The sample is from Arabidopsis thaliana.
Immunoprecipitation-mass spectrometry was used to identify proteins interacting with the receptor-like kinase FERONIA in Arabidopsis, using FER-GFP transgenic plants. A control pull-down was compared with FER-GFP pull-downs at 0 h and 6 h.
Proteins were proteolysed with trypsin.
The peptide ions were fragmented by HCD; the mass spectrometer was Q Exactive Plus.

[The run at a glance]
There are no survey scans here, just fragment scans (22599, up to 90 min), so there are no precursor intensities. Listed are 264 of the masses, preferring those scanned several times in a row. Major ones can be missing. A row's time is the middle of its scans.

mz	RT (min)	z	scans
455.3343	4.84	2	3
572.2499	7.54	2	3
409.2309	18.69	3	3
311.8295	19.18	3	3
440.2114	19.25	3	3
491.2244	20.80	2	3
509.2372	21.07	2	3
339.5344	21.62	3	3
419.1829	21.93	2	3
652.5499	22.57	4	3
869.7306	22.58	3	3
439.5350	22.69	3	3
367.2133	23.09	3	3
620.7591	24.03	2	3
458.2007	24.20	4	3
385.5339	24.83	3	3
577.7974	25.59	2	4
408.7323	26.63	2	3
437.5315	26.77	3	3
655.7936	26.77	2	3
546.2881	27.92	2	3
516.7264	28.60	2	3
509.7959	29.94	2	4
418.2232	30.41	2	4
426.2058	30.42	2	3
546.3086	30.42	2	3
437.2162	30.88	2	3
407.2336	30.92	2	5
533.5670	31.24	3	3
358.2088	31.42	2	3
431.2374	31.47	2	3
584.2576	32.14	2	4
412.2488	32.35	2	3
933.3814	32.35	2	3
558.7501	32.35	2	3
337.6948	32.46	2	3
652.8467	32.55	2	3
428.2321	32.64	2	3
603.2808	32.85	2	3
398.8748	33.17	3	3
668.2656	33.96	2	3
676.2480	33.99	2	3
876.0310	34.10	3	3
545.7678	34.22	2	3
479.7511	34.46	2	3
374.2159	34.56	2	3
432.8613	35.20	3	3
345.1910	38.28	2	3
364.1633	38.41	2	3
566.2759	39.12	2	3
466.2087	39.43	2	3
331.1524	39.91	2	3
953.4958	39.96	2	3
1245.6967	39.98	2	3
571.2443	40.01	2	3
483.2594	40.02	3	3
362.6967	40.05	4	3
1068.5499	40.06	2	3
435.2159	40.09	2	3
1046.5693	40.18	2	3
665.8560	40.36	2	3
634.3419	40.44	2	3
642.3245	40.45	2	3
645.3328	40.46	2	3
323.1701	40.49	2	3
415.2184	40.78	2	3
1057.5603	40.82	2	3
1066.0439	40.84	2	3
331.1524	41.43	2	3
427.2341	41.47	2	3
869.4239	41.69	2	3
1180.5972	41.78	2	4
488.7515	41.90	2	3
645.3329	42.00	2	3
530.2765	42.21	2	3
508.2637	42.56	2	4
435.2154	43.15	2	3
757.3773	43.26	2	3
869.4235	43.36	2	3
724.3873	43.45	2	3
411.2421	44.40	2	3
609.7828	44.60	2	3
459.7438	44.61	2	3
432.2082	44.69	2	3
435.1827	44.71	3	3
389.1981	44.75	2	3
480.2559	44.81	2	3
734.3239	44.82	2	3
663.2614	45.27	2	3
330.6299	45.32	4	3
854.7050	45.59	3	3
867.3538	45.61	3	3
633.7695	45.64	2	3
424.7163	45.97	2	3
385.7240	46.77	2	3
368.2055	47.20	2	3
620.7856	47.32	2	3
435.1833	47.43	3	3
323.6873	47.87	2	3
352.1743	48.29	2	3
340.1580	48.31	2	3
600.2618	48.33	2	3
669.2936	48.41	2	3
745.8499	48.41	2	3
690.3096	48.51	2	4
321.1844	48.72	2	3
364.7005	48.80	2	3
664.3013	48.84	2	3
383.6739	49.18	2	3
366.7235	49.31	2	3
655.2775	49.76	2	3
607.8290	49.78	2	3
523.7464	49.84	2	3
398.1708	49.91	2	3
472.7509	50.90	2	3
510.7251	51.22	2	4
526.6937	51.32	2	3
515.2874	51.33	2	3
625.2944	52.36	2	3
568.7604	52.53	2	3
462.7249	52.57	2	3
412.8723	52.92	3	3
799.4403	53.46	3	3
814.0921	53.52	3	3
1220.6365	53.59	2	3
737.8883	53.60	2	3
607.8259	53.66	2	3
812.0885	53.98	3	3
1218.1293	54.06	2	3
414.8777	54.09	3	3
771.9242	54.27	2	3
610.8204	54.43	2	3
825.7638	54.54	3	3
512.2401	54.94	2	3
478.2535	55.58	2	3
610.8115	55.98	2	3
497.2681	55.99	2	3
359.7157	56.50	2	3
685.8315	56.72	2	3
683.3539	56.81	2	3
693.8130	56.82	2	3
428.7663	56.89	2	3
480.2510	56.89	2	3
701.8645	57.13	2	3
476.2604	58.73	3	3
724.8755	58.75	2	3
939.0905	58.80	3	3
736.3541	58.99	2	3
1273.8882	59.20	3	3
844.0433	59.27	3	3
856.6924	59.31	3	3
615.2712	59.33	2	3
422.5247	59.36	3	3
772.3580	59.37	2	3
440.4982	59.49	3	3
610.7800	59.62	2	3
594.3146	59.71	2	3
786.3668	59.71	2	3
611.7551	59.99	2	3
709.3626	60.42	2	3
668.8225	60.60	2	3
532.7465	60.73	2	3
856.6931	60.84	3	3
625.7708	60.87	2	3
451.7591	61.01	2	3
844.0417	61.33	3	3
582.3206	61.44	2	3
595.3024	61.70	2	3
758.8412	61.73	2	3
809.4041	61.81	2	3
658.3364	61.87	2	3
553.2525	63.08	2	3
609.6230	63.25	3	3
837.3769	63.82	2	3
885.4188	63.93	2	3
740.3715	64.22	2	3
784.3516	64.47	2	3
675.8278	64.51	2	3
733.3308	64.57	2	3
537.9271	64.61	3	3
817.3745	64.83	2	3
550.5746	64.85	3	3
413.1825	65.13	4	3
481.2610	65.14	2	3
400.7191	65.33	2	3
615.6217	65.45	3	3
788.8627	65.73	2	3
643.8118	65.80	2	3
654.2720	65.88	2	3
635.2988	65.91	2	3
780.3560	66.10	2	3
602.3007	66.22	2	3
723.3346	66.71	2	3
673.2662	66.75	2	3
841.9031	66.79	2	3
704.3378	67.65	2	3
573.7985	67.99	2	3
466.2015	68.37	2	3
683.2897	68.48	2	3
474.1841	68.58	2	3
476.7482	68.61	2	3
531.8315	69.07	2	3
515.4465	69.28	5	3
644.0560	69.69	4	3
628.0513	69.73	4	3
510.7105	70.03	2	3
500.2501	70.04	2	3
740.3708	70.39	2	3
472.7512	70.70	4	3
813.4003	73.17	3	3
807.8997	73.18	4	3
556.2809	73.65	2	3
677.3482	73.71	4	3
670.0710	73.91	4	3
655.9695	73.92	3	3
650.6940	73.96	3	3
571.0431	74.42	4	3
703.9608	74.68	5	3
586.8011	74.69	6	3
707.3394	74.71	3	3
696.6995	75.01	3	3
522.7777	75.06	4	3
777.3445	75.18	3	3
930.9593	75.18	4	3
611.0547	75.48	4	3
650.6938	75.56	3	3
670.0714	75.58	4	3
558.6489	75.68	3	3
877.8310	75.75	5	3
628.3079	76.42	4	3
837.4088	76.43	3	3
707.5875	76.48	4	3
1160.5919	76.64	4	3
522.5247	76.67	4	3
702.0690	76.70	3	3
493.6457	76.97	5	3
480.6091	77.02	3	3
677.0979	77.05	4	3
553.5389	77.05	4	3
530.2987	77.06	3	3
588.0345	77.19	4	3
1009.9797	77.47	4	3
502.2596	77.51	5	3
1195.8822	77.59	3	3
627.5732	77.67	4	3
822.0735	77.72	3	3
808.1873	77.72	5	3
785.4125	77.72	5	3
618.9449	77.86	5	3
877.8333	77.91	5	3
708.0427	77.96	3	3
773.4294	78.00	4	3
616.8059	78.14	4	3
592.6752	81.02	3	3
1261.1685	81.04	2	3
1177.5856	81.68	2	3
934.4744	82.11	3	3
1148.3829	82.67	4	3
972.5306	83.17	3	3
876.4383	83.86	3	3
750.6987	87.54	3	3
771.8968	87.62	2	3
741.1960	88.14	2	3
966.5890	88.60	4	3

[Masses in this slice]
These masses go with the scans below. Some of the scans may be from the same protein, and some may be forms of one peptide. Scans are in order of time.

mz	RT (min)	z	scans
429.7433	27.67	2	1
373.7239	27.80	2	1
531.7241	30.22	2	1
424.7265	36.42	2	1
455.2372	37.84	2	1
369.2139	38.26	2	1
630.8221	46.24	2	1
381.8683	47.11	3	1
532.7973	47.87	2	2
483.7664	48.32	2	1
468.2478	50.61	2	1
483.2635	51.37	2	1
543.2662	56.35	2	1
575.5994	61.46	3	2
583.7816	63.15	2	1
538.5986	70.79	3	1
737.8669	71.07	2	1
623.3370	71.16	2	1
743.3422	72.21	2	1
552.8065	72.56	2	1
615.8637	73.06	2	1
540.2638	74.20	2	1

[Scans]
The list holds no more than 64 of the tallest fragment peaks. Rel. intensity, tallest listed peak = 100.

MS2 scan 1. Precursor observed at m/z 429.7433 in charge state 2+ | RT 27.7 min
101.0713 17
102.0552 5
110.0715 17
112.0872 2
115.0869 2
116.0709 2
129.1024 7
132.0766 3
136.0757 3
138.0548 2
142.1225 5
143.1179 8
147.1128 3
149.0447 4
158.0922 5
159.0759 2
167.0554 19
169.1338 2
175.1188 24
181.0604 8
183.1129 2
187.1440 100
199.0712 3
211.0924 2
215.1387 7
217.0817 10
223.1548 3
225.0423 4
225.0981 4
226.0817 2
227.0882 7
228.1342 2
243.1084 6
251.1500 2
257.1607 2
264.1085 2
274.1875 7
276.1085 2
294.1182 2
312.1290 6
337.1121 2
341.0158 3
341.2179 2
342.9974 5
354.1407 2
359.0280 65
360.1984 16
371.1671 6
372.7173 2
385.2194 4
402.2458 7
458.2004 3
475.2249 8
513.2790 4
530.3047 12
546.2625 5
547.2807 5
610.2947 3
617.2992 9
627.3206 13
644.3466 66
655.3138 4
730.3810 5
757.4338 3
Peak labels: 187.1440 is a2, 644.3466 is y5, 175.1188 is y1, 101.0713 is immonium Q, 627.3206 is y5-NH3, 530.3047 is y4, 402.2458 is y3, 215.1387 is b2, 274.1875 is y2, 243.1084 is NQ internal, 371.1671 is NQQ internal, 158.0922 is y1-NH3, 513.2790 is y4-NH3, 385.2194 is y3-NH3, 757.4338 is y6, 257.1607 is y2-NH3, 228.1342 is LN internal, 112.0872 is immonium R-NH3
Peptide call: TLNQQVR 0.99
From: Inactive GDSL esterase/lipase-like protein 23 (GLL23, Q8W4H8)

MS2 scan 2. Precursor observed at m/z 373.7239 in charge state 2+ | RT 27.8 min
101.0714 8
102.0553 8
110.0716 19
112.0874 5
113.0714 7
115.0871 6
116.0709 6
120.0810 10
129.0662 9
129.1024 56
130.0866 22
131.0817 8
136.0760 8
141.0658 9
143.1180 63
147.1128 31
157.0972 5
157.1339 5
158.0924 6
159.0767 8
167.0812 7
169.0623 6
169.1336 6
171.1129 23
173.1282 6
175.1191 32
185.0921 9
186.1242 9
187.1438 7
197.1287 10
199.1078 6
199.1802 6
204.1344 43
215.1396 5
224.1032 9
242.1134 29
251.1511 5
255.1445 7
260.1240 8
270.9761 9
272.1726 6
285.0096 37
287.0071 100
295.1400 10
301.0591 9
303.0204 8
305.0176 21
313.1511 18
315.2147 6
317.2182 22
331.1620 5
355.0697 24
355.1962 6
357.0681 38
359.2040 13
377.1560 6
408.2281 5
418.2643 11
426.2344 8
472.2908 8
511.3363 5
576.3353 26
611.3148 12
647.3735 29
Peak labels: 143.1180 is a2, 129.1024 is y1-H2O, 204.1344 is y2, 147.1128 is y1, 647.3735 is y7, 242.1134 is GTT-H2O internal, 576.3353 is y6, 171.1129 is b2, 130.0866 is y1-NH3, 317.2182 is y3, 418.2643 is y4, 186.1242 is y2-H2O, 260.1240 is GTT internal, 331.1620 is AGTT internal
Peptide call: VAGTTIGK 0.99
From: Large ribosomal subunit protein uL3c (RPL3A, Q9SKX4)

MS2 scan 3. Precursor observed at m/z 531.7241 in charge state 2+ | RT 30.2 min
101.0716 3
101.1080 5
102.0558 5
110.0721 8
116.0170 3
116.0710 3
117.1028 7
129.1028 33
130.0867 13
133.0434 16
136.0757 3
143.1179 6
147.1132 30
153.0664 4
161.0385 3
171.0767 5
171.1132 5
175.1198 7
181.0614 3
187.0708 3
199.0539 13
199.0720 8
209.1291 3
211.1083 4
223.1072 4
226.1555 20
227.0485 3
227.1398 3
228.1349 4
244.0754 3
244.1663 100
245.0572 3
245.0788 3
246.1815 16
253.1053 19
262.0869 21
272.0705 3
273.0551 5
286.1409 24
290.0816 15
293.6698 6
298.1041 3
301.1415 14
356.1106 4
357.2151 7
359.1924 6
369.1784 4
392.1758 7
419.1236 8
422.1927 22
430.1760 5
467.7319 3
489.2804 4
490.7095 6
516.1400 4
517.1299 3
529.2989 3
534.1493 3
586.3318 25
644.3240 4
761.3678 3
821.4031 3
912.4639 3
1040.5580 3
Peak labels: 244.1663 is y2, 129.1028 is y1-H2O, 147.1132 is y1, 286.1409 is DAV internal, 262.0869 is a2, 226.1555 is y2-H2O, 133.0434 is a1, 290.0816 is b2, 130.0867 is y1-NH3, 419.1236 is b3, 359.1924 is y3, 102.0558 is immonium E, 101.1080 is immonium K, 644.3240 is y6, 516.1400 is b4-H2O, 534.1493 is b4, 227.1398 is y2-NH3, 272.0705 is b2-H2O, 529.2989 is y5
Peptide call: C[Carbamidomethyl]EEDAVDPK 0.99
From: Chloroplast stem-loop binding protein of 41 kDa b, chloroplastic (CSP41B, Q9SA52)

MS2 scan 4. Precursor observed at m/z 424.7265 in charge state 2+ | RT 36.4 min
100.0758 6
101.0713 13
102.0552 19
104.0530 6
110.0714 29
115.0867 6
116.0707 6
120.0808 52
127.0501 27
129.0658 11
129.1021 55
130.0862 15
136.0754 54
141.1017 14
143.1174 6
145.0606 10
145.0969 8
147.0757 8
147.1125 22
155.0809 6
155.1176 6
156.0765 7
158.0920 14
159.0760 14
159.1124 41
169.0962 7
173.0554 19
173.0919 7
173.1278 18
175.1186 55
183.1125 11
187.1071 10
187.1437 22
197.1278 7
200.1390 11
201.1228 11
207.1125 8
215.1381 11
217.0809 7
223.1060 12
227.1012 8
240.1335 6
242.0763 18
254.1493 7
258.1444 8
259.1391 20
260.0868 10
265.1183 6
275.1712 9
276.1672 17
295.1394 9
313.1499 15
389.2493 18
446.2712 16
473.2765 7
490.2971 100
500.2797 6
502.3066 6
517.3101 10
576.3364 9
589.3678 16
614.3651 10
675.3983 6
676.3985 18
Peak labels: 490.2971 is y4, 175.1186 is y1, 259.1391 is y2-NH3, 173.0554 is b2, 242.0763 is b3-H2O, 389.2493 is y3, 676.3985 is y6, 276.1672 is y2, 589.3678 is y5, 158.0920 is y1-NH3, 260.0868 is b3, 145.0606 is a2, 473.2765 is y4-NH3
Peptide call: GDSVTITR 0.99
From: Large ribosomal subunit protein eL22z (RPL22B, Q9M9W1)

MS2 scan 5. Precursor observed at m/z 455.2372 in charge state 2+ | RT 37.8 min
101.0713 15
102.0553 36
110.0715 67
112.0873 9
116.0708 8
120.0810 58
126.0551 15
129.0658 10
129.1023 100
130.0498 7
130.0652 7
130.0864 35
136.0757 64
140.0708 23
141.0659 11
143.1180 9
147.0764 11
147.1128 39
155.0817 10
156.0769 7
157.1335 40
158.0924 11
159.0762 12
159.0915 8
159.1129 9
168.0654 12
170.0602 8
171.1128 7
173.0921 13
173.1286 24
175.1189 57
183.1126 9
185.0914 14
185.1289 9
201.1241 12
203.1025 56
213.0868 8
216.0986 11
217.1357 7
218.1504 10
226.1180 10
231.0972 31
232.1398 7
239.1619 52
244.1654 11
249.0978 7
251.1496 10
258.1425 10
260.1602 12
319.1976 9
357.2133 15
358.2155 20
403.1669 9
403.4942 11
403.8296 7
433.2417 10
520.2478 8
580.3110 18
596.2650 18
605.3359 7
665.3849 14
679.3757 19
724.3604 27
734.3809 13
Peak labels: 129.1023 is y1-H2O, 120.0810 is immonium F, 203.1025 is a2, 147.1128 is y1, 102.0553 is immonium E, 130.0864 is y1-NH3, 231.0972 is b2, 679.3757 is y6, 580.3110 is y5, 201.1241 is y2-NH3, 218.1504 is y2, 433.2417 is y4, 319.1976 is y3, 213.0868 is b2-H2O
Peptide call: TEVFNTAK 0.99
From: Beta-galactosidase 10 (BGAL10, Q9FN08)

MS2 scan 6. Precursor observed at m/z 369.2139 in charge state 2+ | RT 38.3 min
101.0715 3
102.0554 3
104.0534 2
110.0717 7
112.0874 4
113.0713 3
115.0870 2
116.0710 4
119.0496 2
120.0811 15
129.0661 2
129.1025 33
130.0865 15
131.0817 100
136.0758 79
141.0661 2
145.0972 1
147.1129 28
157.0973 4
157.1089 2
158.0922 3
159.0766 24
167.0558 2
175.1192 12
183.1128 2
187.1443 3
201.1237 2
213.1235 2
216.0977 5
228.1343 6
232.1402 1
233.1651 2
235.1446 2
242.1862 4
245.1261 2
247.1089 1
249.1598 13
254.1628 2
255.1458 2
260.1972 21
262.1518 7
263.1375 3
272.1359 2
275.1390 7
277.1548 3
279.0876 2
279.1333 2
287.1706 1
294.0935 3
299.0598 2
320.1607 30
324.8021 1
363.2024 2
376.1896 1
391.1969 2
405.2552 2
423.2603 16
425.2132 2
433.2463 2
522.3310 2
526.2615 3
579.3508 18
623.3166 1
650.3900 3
Peak labels: 131.0817 is a2, 136.0758 is immonium Y, 129.1025 is y1-H2O, 320.1607 is GVY internal, 147.1129 is y1, 159.0766 is b2, 260.1972 is y2, 579.3508 is y5, 423.2603 is y3, 130.0865 is y1-NH3, 249.1598 is YL-CO internal, 228.1343 is AGV internal, 216.0977 is b3, 157.0973 is GV internal, 242.1862 is y2-H2O, 650.3900 is y6, 277.1548 is YL internal, 101.0715 is AG-CO internal, 263.1375 is VY internal, 522.3310 is y4, 391.1969 is AGVY internal, 235.1446 is VY-CO internal, 129.0661 is AG internal, 141.0661 is b2-H2O, 433.2463 is GVYL internal
Peptide call: SAGVYLK 0.99
From: Chloroplast stem-loop binding protein of 41 kDa b, chloroplastic (CSP41B, Q9SA52)

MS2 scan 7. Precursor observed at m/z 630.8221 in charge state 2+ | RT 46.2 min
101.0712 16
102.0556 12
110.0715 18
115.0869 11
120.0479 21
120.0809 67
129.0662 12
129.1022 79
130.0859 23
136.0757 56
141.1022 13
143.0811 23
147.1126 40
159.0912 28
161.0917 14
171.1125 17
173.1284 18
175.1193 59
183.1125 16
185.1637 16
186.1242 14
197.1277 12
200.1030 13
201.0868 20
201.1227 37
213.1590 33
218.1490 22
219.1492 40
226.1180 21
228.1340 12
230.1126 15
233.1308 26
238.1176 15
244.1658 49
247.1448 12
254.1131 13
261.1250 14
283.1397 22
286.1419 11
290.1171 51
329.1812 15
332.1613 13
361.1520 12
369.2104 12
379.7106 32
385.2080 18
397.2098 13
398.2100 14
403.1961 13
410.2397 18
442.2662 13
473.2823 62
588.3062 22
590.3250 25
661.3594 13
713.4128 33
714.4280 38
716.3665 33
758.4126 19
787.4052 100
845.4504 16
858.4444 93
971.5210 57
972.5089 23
Peak labels: 787.4052 is y7, 858.4444 is y8, 473.2823 is y4, 175.1193 is y1, 971.5210 is y9, 290.1171 is b3, 716.3665 is y6, 143.0811 is b2, 588.3062 is y5, 226.1180 is b3-CH4SO, 410.2397 is b5-CH4SO, 385.2080 is y7-H2O++, 101.0712 is immonium Q, 403.1961 is b4, 332.1613 is AM[Oxidation]L internal, 115.0869 is a2
Peptide call: AAM[Oxidation]LAAQDVAQR 0.99
From: Small ribosomal subunit protein uS11z (RPS14A, Q9SIH0) (or a close relative)

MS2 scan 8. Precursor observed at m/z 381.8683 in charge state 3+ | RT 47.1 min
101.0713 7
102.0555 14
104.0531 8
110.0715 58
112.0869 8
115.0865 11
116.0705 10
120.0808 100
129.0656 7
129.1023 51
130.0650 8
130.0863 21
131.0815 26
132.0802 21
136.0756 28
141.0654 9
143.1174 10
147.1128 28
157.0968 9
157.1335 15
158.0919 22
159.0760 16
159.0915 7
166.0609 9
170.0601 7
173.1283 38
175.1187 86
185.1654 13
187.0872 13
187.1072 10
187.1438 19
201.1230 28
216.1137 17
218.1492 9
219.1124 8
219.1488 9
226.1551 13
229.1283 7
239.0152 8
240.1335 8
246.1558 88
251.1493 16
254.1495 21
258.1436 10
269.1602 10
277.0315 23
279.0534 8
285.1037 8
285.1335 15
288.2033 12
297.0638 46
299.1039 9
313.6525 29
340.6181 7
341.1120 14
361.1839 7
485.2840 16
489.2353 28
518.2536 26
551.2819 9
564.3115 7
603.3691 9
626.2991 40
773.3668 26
Peak labels: 120.0808 is immonium F, 246.1558 is y2, 175.1187 is y1, 110.0715 is immonium H, 129.1023 is a2, 626.2991 is y5, 313.6525 is y5++, 489.2353 is y4, 131.0815 is GT-CO internal, 773.3668 is y6, 158.0919 is y1-NH3, 159.0760 is GT internal, 285.1335 is FH internal, 258.1436 is b3, 141.0654 is GT-H2O internal, 157.0968 is b2, 112.0869 is immonium R-NH3, 240.1335 is b3-H2O, 101.0713 is immonium Q, 361.1839 is y3, 229.1283 is y2-NH3
Peptide call: VGTLFHQDAR 0.99
From: Delta-1-pyrroline-5-carboxylate synthase A (P5CSA, P54887)

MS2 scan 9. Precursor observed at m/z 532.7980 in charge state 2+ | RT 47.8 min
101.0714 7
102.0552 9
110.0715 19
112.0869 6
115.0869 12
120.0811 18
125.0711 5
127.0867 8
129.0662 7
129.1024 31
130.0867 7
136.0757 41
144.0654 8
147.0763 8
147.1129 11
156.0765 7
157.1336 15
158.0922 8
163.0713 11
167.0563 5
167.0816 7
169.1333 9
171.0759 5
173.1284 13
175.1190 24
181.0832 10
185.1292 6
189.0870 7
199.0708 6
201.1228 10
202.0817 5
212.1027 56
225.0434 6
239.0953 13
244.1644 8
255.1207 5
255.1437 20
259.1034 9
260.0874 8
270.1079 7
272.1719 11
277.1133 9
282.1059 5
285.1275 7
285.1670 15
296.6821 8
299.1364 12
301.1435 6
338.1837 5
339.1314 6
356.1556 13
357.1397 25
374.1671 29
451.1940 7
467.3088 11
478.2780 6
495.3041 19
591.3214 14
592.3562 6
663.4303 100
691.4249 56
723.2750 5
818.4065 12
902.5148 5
Peak labels: 663.4303 is a7, 691.4249 is b7, 374.1671 is y4, 357.1397 is y4-NH3, 495.3041 is b5, 285.1670 is b3, 356.1556 is y4-H2O, 299.1364 is PNS internal, 467.3088 is a5, 163.0713 is y2, 259.1034 is y3-H2O, 277.1133 is y3, 260.0874 is y3-NH3, 296.6821 is b6++, 101.0714 is a2, 129.0662 is b2, 592.3562 is b6, 112.0869 is immonium R-NH3, 478.2780 is b5-NH3, 902.5148 is b9
Peptide call: AGRPIPVPNSG 0.99
From: Chloroplast stem-loop binding protein of 41 kDa b, chloroplastic (CSP41B, Q9SA52)

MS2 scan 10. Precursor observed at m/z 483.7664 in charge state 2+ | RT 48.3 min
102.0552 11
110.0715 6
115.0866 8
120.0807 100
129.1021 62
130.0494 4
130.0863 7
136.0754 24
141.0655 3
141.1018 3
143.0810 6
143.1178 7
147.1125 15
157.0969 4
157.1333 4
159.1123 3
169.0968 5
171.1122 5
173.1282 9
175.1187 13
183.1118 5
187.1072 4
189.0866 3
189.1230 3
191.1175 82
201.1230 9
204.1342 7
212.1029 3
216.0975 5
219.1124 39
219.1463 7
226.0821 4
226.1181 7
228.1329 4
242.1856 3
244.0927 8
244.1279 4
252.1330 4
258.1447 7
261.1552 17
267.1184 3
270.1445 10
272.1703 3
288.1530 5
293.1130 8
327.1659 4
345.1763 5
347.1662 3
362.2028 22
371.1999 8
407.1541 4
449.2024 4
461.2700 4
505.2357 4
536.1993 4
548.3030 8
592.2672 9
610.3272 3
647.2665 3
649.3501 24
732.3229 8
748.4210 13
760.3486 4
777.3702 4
Peak labels: 120.0807 is immonium F, 191.1175 is a2, 129.1021 is y1-H2O, 219.1124 is b2, 649.3501 is y6, 362.2028 is y3, 261.1552 is y2, 147.1125 is y1, 748.4210 is y7, 270.1445 is VTS-H2O internal, 173.1282 is VT-CO internal, 201.1230 is VT internal, 548.3030 is y5, 130.0863 is y1-NH3, 183.1118 is VT-H2O internal, 288.1530 is VTS internal, 169.0968 is SV-H2O internal, 345.1763 is y3-NH3, 216.0975 is TN internal, 244.1279 is y2-NH3, 187.1072 is SV internal, 461.2700 is y4, 189.0866 is TS internal, 159.1123 is SV-CO internal
Peptide call: AFVTSVTNK 0.99
From: Inactive GDSL esterase/lipase-like protein 23 (GLL23, Q8W4H8) (or a close relative)

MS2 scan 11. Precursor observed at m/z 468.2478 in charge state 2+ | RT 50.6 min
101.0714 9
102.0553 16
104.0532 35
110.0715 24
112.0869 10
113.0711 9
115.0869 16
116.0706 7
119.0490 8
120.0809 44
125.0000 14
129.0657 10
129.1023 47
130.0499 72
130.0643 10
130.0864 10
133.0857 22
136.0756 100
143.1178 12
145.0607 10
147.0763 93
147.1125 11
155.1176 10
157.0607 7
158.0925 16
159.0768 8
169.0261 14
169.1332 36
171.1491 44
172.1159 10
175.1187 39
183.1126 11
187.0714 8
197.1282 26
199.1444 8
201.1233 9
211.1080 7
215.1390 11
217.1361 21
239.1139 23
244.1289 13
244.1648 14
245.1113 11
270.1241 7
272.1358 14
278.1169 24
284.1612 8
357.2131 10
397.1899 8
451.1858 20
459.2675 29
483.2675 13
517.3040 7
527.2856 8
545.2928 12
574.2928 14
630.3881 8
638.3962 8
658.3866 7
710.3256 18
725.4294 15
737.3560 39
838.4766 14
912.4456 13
Peak labels: 136.0756 is immonium Y, 171.1491 is a2, 175.1187 is y1, 737.3560 is y6, 459.2675 is y4, 158.0925 is y1-NH3, 574.2928 is y5, 112.0869 is immonium R-NH3, 199.1444 is b2
Peptide call: VVYDINGR 0.55
From: Chloroplast stem-loop binding protein of 41 kDa b, chloroplastic (CSP41B, Q9SA52), if the peptide is right

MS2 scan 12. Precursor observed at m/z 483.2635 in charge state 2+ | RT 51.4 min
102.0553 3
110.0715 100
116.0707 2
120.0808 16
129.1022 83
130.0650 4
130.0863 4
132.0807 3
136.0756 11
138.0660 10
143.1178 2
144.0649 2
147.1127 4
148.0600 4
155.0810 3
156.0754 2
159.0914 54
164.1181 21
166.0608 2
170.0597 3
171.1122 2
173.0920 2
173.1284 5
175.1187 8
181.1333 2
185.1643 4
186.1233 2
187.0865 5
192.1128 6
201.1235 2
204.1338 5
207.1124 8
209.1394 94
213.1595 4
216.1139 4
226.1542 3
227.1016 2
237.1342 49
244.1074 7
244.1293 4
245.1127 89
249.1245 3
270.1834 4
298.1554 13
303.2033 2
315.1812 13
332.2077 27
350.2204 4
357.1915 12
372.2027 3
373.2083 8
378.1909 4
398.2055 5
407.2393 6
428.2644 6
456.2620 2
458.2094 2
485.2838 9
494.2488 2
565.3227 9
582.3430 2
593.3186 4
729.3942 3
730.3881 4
Peak labels: 110.0715 is immonium H, 209.1394 is a2, 245.1127 is y2, 159.0914 is immonium W, 237.1342 is b2, 332.2077 is b3-H2O, 315.1812 is WK internal, 357.1915 is LGW internal, 565.3227 is a5, 485.2838 is LGWK internal, 373.2083 is y3, 244.1074 is GW internal, 407.2393 is b4, 350.2204 is b3, 270.1834 is VLG internal, 216.1139 is GW-CO internal, 593.3186 is b5, 213.1595 is VL internal, 185.1643 is VL-CO internal, 148.0600 is y1, 226.1542 is KP internal, 372.2027 is GWK internal, 729.3942 is y6, 102.0553 is immonium E, 143.1178 is LG-CO internal, 227.1016 is y2-H2O, 171.1122 is LG internal, 456.2620 is VLGW internal
Peptide call: HVLGWKPE 0.98
From: Chloroplast stem-loop binding protein of 41 kDa b, chloroplastic (CSP41B, Q9SA52)

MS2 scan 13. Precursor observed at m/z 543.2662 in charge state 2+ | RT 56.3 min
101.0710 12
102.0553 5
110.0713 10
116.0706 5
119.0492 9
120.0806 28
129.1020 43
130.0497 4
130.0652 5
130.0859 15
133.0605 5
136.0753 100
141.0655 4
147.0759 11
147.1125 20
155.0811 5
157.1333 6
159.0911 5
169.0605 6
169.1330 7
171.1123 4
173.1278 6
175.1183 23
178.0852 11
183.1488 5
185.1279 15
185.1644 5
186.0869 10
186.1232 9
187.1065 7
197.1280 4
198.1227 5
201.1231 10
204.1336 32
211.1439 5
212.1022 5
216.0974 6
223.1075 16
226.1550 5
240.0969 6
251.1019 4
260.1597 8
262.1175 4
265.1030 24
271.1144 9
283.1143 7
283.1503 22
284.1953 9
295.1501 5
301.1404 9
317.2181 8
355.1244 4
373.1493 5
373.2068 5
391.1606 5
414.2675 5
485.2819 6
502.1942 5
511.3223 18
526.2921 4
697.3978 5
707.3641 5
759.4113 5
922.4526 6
Peak labels: 136.0753 is immonium Y, 129.1020 is y1-H2O, 204.1336 is y2, 120.0806 is immonium F, 147.1125 is y1, 223.1075 is a2, 130.0859 is y1-NH3, 101.0710 is immonium Q, 186.1232 is y2-H2O, 317.2181 is y3, 187.1065 is y2-NH3, 922.4526 is y8, 102.0553 is immonium E, 391.1606 is ENF internal, 373.1493 is ENF-H2O internal, 707.3641 is y6, 251.1019 is b2
Peptide call: YSQENFIGK 0.99
From: Cysteine-rich repeat secretory protein 55 (CRRSP55, Q9LV60)

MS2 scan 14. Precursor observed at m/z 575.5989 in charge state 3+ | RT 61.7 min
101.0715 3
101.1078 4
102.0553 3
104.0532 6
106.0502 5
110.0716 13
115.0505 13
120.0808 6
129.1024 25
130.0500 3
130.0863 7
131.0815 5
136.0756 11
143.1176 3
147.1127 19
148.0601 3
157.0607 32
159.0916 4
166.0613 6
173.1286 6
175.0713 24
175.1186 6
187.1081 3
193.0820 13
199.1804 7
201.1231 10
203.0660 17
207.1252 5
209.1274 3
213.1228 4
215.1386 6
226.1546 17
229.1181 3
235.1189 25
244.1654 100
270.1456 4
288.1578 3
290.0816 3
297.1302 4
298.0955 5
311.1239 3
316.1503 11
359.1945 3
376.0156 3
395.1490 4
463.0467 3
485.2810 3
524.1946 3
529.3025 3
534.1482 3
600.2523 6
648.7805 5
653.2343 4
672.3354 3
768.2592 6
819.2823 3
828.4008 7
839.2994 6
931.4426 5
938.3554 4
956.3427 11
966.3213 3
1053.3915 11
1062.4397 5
Compared with scan 3, the neutral mass is about 662.34 Da heavier. The peaks in common include scan 3's y1, y2, y3 and y5.
Peak labels: 244.1654 is y2, 129.1024 is y1-H2O, 175.0713 is a2, 147.1127 is y1, 203.0660 is b2, 226.1546 is y2-H2O, 110.0716 is immonium H, 316.1503 is b3, 130.0863 is y1-NH3, 768.2592 is PHC[Carbamidomethyl]EED internal, 600.2523 is y10++, 648.7805 is y11++, 1062.4397 is y9, 395.1490 is PHC[Carbamidomethyl] internal, 101.1078 is immonium K, 653.2343 is PHC[Carbamidomethyl]EE internal, 529.3025 is y5, 288.1578 is a3, 524.1946 is PHC[Carbamidomethyl]E internal, 359.1945 is y3, 534.1482 is C[Carbamidomethyl]EED internal, 102.0553 is immonium E
Peptide call: SDILPHC[Carbamidomethyl]EEDAVDPK 0.99
From: Chloroplast stem-loop binding protein of 41 kDa b, chloroplastic (CSP41B, Q9SA52)

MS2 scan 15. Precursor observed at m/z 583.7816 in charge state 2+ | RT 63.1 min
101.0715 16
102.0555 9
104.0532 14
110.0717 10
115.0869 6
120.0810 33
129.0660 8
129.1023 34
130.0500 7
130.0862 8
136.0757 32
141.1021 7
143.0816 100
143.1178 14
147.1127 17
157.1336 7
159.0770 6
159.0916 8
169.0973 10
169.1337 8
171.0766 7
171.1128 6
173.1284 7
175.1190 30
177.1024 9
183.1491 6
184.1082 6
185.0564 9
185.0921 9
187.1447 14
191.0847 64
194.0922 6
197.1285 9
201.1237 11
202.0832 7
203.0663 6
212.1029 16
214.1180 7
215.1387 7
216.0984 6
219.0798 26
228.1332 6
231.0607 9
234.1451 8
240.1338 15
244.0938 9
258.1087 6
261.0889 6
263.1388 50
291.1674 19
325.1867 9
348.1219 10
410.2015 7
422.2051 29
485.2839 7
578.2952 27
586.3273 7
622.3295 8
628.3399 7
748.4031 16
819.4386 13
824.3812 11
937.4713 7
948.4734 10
Peak labels: 191.0847 is a2, 129.1023 is y1-H2O, 422.2051 is y4, 578.2952 is y6, 219.0798 is b2, 291.1674 is y3, 147.1127 is y1, 748.4031 is y8, 104.0532 is immonium M, 819.4386 is y9, 948.4734 is y10, 348.1219 is b3, 102.0555 is immonium E, 130.0862 is y1-NH3, 234.1451 is y2, 228.1332 is GIG internal, 258.1087 is EAG internal
Peptide call: SMEAGIGVMGSK 0.99
From: Large ribosomal subunit protein uL3c (RPL3A, Q9SKX4)

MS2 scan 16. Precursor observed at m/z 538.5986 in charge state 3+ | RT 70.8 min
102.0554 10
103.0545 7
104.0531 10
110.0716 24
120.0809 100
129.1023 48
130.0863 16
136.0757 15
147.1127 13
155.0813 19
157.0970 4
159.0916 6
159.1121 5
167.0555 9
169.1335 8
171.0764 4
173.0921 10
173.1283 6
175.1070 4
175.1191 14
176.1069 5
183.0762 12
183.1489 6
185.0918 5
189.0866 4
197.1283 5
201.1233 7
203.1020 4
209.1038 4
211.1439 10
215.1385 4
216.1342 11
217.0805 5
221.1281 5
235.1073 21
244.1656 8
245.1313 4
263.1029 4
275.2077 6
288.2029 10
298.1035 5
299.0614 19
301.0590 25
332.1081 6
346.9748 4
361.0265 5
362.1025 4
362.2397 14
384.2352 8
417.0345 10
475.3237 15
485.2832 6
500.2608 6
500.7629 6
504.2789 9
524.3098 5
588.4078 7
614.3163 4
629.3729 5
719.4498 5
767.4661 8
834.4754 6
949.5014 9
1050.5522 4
Peak labels: 120.0809 is immonium F, 129.1023 is y1-H2O, 130.0863 is y1-NH3, 475.3237 is y4, 362.2397 is y3, 147.1127 is y1, 183.0762 is b2-H2O, 102.0554 is a1, 104.0531 is immonium M, 173.0921 is a2, 949.5014 is y8, 588.4078 is y5, 834.4754 is y7, 332.1081 is TDD internal, 275.2077 is y2, 298.1035 is b3-H2O, 719.4498 is y6, 1050.5522 is y9, 362.1025 is DDM internal
Peptide call: EADFTTDDMILSKK 0.90
From: Chloroplast stem-loop binding protein of 41 kDa b, chloroplastic (CSP41B, Q9SA52)

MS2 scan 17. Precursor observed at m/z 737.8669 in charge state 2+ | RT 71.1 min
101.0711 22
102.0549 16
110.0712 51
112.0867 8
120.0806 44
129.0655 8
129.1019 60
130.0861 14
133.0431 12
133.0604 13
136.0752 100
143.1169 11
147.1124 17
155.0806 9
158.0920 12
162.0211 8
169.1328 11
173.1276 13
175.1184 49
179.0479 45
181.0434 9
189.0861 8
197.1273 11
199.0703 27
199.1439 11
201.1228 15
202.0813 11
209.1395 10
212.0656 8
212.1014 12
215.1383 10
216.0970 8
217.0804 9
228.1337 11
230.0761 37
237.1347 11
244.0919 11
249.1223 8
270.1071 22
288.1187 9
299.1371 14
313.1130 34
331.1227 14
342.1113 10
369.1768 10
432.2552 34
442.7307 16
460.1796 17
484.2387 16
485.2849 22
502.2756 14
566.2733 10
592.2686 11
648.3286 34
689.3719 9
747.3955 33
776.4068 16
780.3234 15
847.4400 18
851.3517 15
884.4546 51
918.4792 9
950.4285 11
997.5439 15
Peak labels: 884.4546 is y8, 110.0712 is immonium H, 175.1184 is y1, 120.0806 is immonium F, 230.0761 is b2, 432.2552 is y4, 313.1130 is b3-H2O, 648.3286 is y6, 747.3955 is y7, 460.1796 is b4-H2O, 442.7307 is y8++, 997.5439 is y9, 331.1227 is b3, 158.0920 is y1-NH3, 202.0813 is a2, 212.0656 is b2-H2O, 112.0867 is immonium R-NH3
Peptide call: NDTFIHVTDLSGR 0.99
From: Small ribosomal subunit protein uS11z (RPS14A, Q9SIH0) (or a close relative)

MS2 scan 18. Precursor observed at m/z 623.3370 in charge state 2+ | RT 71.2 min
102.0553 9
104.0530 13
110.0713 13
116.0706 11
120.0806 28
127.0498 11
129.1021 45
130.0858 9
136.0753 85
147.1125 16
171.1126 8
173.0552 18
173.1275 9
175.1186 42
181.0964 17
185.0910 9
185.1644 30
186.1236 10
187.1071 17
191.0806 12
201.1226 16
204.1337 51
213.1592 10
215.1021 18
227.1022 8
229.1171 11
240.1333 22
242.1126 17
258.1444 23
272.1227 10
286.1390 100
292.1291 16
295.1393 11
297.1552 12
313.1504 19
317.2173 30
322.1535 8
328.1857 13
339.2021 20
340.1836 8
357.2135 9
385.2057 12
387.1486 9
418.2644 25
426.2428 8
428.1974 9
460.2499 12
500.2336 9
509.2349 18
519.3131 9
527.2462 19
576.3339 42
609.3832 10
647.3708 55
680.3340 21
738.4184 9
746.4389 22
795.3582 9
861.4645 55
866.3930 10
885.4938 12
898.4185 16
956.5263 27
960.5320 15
Compared with scan 2, the neutral mass is about 499.23 Da heavier. Recurring here: that scan's y1, y2, y3, y4, y6 and y7.
Peak labels: 286.1390 is b3, 647.3708 is y7, 861.4645 is y9, 204.1337 is y2, 129.1021 is y1-H2O, 576.3339 is y6, 317.2173 is y3, 418.2644 is y4, 258.1444 is a3, 746.4389 is y8, 173.0552 is b2, 187.1071 is y2-NH3, 147.1125 is y1, 960.5320 is y10, 328.1857 is DLV internal, 385.2057 is b4, 186.1236 is y2-H2O, 519.3131 is y5, 130.0858 is y1-NH3, 357.2135 is a4, 500.2336 is b5
Peptide call: GDLVDVAGTTIGK 0.99
From: Large ribosomal subunit protein uL3c (RPL3A, Q9SKX4)

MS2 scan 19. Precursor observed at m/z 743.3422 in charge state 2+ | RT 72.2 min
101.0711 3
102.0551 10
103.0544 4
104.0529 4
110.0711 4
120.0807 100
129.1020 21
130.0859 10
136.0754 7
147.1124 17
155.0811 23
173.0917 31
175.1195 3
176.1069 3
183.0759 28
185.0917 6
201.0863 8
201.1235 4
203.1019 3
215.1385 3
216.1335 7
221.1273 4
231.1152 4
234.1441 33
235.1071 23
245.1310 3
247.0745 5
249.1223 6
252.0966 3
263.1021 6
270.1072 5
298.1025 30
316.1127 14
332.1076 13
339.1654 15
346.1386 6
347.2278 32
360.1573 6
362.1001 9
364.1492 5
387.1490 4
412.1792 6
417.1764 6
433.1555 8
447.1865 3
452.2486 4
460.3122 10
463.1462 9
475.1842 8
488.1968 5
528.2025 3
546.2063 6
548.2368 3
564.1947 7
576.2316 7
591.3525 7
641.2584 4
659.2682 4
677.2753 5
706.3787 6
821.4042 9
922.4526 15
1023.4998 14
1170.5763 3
Against scan 16, this peptide measures about 128.10 Da lighter. Shared peaks include scan 16's y1. Moved by the same mass: that scan's y4 to 347.2278 (y3 here), y5 to 460.3122 (y4 here), y6 to 591.3525 (y5 here), y7 to 706.3787 (y6 here), y8 to 821.4042 (y7 here).
Peak labels: 120.0807 is immonium F, 234.1441 is y2, 347.2278 is y3, 173.0917 is a2, 298.1025 is b3-H2O, 183.0759 is b2-H2O, 235.1071 is DF-CO internal, 129.1020 is y1-H2O, 147.1124 is y1, 922.4526 is y8, 316.1127 is b3, 1023.4998 is y9, 332.1076 is TDD internal, 102.0551 is a1, 460.3122 is y4, 130.0859 is y1-NH3, 463.1462 is TDDM internal, 362.1001 is DDM internal, 821.4042 is y7, 433.1555 is TTDD internal, 201.0863 is b2, 475.1842 is DDMI internal, 216.1335 is y2-H2O, 591.3525 is y5, 185.0917 is TT-H2O internal, 249.1223 is FT internal, 706.3787 is y6, 346.1386 is DFT-H2O internal, 263.1021 is DF internal, 360.1573 is DMI internal, 364.1492 is DFT internal, 247.0745 is DM internal, 221.1273 is FT-CO internal, 201.1235 is LS internal, 104.0529 is immonium M, 245.1310 is MI internal, 203.1019 is TT internal, 1170.5763 is y10
Peptide call: EADFTTDDMILSK 0.99
From: Chloroplast stem-loop binding protein of 41 kDa b, chloroplastic (CSP41B, Q9SA52)

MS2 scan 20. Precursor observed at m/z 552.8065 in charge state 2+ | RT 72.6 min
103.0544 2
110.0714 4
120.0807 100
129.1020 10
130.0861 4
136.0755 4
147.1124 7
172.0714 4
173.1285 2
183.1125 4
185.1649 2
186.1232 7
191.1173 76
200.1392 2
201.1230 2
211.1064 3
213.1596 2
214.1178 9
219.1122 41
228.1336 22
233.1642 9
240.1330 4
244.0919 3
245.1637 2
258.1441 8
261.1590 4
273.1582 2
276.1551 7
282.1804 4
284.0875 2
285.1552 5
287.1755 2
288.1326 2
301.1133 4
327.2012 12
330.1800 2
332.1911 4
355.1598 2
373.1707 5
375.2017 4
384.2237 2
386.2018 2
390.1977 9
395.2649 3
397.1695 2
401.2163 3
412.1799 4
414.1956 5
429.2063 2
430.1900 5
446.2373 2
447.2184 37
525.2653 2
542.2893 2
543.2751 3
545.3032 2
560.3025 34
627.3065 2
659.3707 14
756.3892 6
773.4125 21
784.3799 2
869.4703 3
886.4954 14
Peak labels: 120.0807 is immonium F, 191.1173 is a2, 219.1122 is b2, 447.2184 is y4, 560.3025 is y5, 228.1336 is LN internal, 773.4125 is y7, 886.4954 is y8, 659.3707 is y6, 327.2012 is LNV internal, 129.1020 is y1-H2O, 233.1642 is FL-CO internal, 390.1977 is y3, 214.1178 is NV internal, 258.1441 is y2-H2O, 147.1124 is y1, 186.1232 is NV-CO internal, 276.1551 is y2, 756.3892 is y7-NH3, 285.1552 is LGN internal, 373.1707 is y3-NH3, 414.1956 is LGNE internal, 430.1900 is y4-NH3, 130.0861 is y1-NH3, 301.1133 is GNE internal, 172.0714 is GN internal, 261.1590 is FL internal, 375.2017 is FLN internal, 543.2751 is y5-NH3, 244.0919 is NE internal, 869.4703 is y8-NH3, 213.1596 is VL internal, 429.2063 is y4-H2O, 384.2237 is NVLG internal, 200.1392 is LN-CO internal, 185.1649 is VL-CO internal, 542.2893 is y5-H2O, 446.2373 is b4, 545.3032 is b5
Peptide call: AFLNVLGNEK 0.99
From: Chloroplast stem-loop binding protein of 41 kDa b, chloroplastic (CSP41B, Q9SA52)

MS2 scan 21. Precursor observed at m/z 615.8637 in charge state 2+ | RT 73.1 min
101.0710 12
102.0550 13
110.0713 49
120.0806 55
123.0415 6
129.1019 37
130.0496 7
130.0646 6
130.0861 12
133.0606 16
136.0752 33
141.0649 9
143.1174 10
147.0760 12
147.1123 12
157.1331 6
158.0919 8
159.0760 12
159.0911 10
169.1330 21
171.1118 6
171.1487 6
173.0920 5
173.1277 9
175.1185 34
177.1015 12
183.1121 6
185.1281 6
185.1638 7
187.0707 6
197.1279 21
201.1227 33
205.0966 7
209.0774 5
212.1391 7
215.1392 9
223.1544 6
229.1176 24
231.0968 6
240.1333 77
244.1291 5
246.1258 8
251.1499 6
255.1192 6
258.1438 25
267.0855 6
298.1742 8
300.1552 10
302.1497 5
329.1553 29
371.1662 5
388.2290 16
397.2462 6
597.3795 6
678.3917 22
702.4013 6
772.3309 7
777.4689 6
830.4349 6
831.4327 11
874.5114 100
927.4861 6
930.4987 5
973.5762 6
Peak labels: 874.5114 is y8, 240.1333 is b3-H2O, 120.0806 is immonium F, 175.1185 is y1, 258.1438 is b3, 678.3917 is y6, 159.0760 is b2, 141.0649 is b2-H2O, 158.0919 is y1-NH3, 298.1742 is PVT internal, 397.2462 is TVVP internal, 973.5762 is y9
Peptide call: GTVVPVTVVGFR 0.99
From: Large ribosomal subunit protein uL3c (RPL3A, Q9SKX4)

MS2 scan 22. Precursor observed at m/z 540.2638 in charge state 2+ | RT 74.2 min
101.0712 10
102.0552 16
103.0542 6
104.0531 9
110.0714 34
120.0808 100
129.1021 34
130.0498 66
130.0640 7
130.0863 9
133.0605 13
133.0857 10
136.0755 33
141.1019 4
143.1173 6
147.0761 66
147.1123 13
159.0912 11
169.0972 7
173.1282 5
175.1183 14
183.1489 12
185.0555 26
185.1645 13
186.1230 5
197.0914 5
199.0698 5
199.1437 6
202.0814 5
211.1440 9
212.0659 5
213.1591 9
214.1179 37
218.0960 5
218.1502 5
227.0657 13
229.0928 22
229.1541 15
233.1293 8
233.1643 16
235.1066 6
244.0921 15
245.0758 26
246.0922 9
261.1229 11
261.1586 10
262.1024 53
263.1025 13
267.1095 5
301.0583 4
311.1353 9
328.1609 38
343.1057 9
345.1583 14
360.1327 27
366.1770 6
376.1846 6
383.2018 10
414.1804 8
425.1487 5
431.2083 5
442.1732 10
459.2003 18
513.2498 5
Peak labels: 120.0808 is immonium F, 130.0498 is y1-NH3, 147.0761 is y1, 262.1024 is y2, 328.1609 is b3, 214.1179 is b2, 360.1327 is NNM internal, 245.0758 is y2-NH3, 229.0928 is NN internal, 459.2003 is b4, 233.1643 is LF-CO internal, 244.0921 is y2-H2O, 345.1583 is NMV internal, 185.1645 is VL-CO internal, 263.1025 is FD internal, 442.1732 is b4-NH3, 101.0712 is immonium Q, 261.1586 is LF internal, 104.0531 is immonium M, 213.1591 is VL internal, 311.1353 is b3-NH3, 246.0922 is NM internal, 235.1066 is FD-CO internal, 376.1846 is LFD internal, 218.0960 is NM-CO internal, 431.2083 is a4, 197.0914 is b2-NH3, 186.1230 is a2
Peptide call: VNNMVLFDQ 0.99
From: Small ribosomal subunit protein eS25x (RPS25D, Q8GYL5) (or a close relative)

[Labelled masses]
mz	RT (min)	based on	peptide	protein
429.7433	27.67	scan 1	TLNQQVR	GLL23
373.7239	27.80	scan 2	VAGTTIGK	RPL3A
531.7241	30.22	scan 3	C[Carbamidomethyl]EEDAVDPK	CSP41B
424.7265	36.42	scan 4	GDSVTITR	RPL22B
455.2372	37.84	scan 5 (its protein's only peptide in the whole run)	TEVFNTAK	BGAL10 (rests on one peptide)
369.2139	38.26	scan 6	SAGVYLK	CSP41B
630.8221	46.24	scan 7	AAM[Oxidation]LAAQDVAQR	RPS14A (or a close relative)
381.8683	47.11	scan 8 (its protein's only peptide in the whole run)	VGTLFHQDAR	P5CSA (rests on one peptide)
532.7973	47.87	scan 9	AGRPIPVPNSG	CSP41B
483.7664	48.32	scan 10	AFVTSVTNK	GLL23 (or a close relative)
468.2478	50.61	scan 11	VVYDINGR (uncertain)	CSP41B, if the peptide is right
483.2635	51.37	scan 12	HVLGWKPE	CSP41B
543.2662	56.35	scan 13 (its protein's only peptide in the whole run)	YSQENFIGK	CRRSP55 (rests on one peptide)
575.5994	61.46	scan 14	SDILPHC[Carbamidomethyl]EEDAVDPK	CSP41B
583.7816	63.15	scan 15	SMEAGIGVMGSK	RPL3A
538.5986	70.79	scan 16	EADFTTDDMILSKK	CSP41B
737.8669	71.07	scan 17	NDTFIHVTDLSGR	RPS14A (or a close relative)
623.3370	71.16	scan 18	GDLVDVAGTTIGK	RPL3A
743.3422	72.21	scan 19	EADFTTDDMILSK	CSP41B
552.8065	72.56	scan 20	AFLNVLGNEK	CSP41B
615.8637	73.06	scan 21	GTVVPVTVVGFR	RPL3A
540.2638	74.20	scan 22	VNNMVLFDQ	RPS25D (or a close relative)

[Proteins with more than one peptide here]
- Scans 1 and 10: 2 peptides of Inactive GDSL esterase/lipase-like protein 23 (GLL23, Q8W4H8). These scans cover residues 128-134 and 180-188 of its 386 residues. 1 of the peptides could also come from a close relative.
- Scans 2, 15, 18 and 21: 4 peptides of Large ribosomal subunit protein uL3c (RPL3A, Q9SKX4). These scans cover residues 51-62, 73-84 and 160-172 of its 271 residues.
- Scans 3, 6, 9, 12, 14, 16, 19 and 20: 8 peptides of Chloroplast stem-loop binding protein of 41 kDa b, chloroplastic (CSP41B, Q9SA52). These scans cover residues 163-184, 231-241, 256-265, 331-338 and 361-374 of its 378 residues. Scan 11 may belong here too.
- Scans 7 and 17: 2 peptides of Small ribosomal subunit protein uS11z (RPS14A, Q9SIH0). These scans cover residues 37-49 and 72-83 of its 150 residues. Each could also come from a close relative.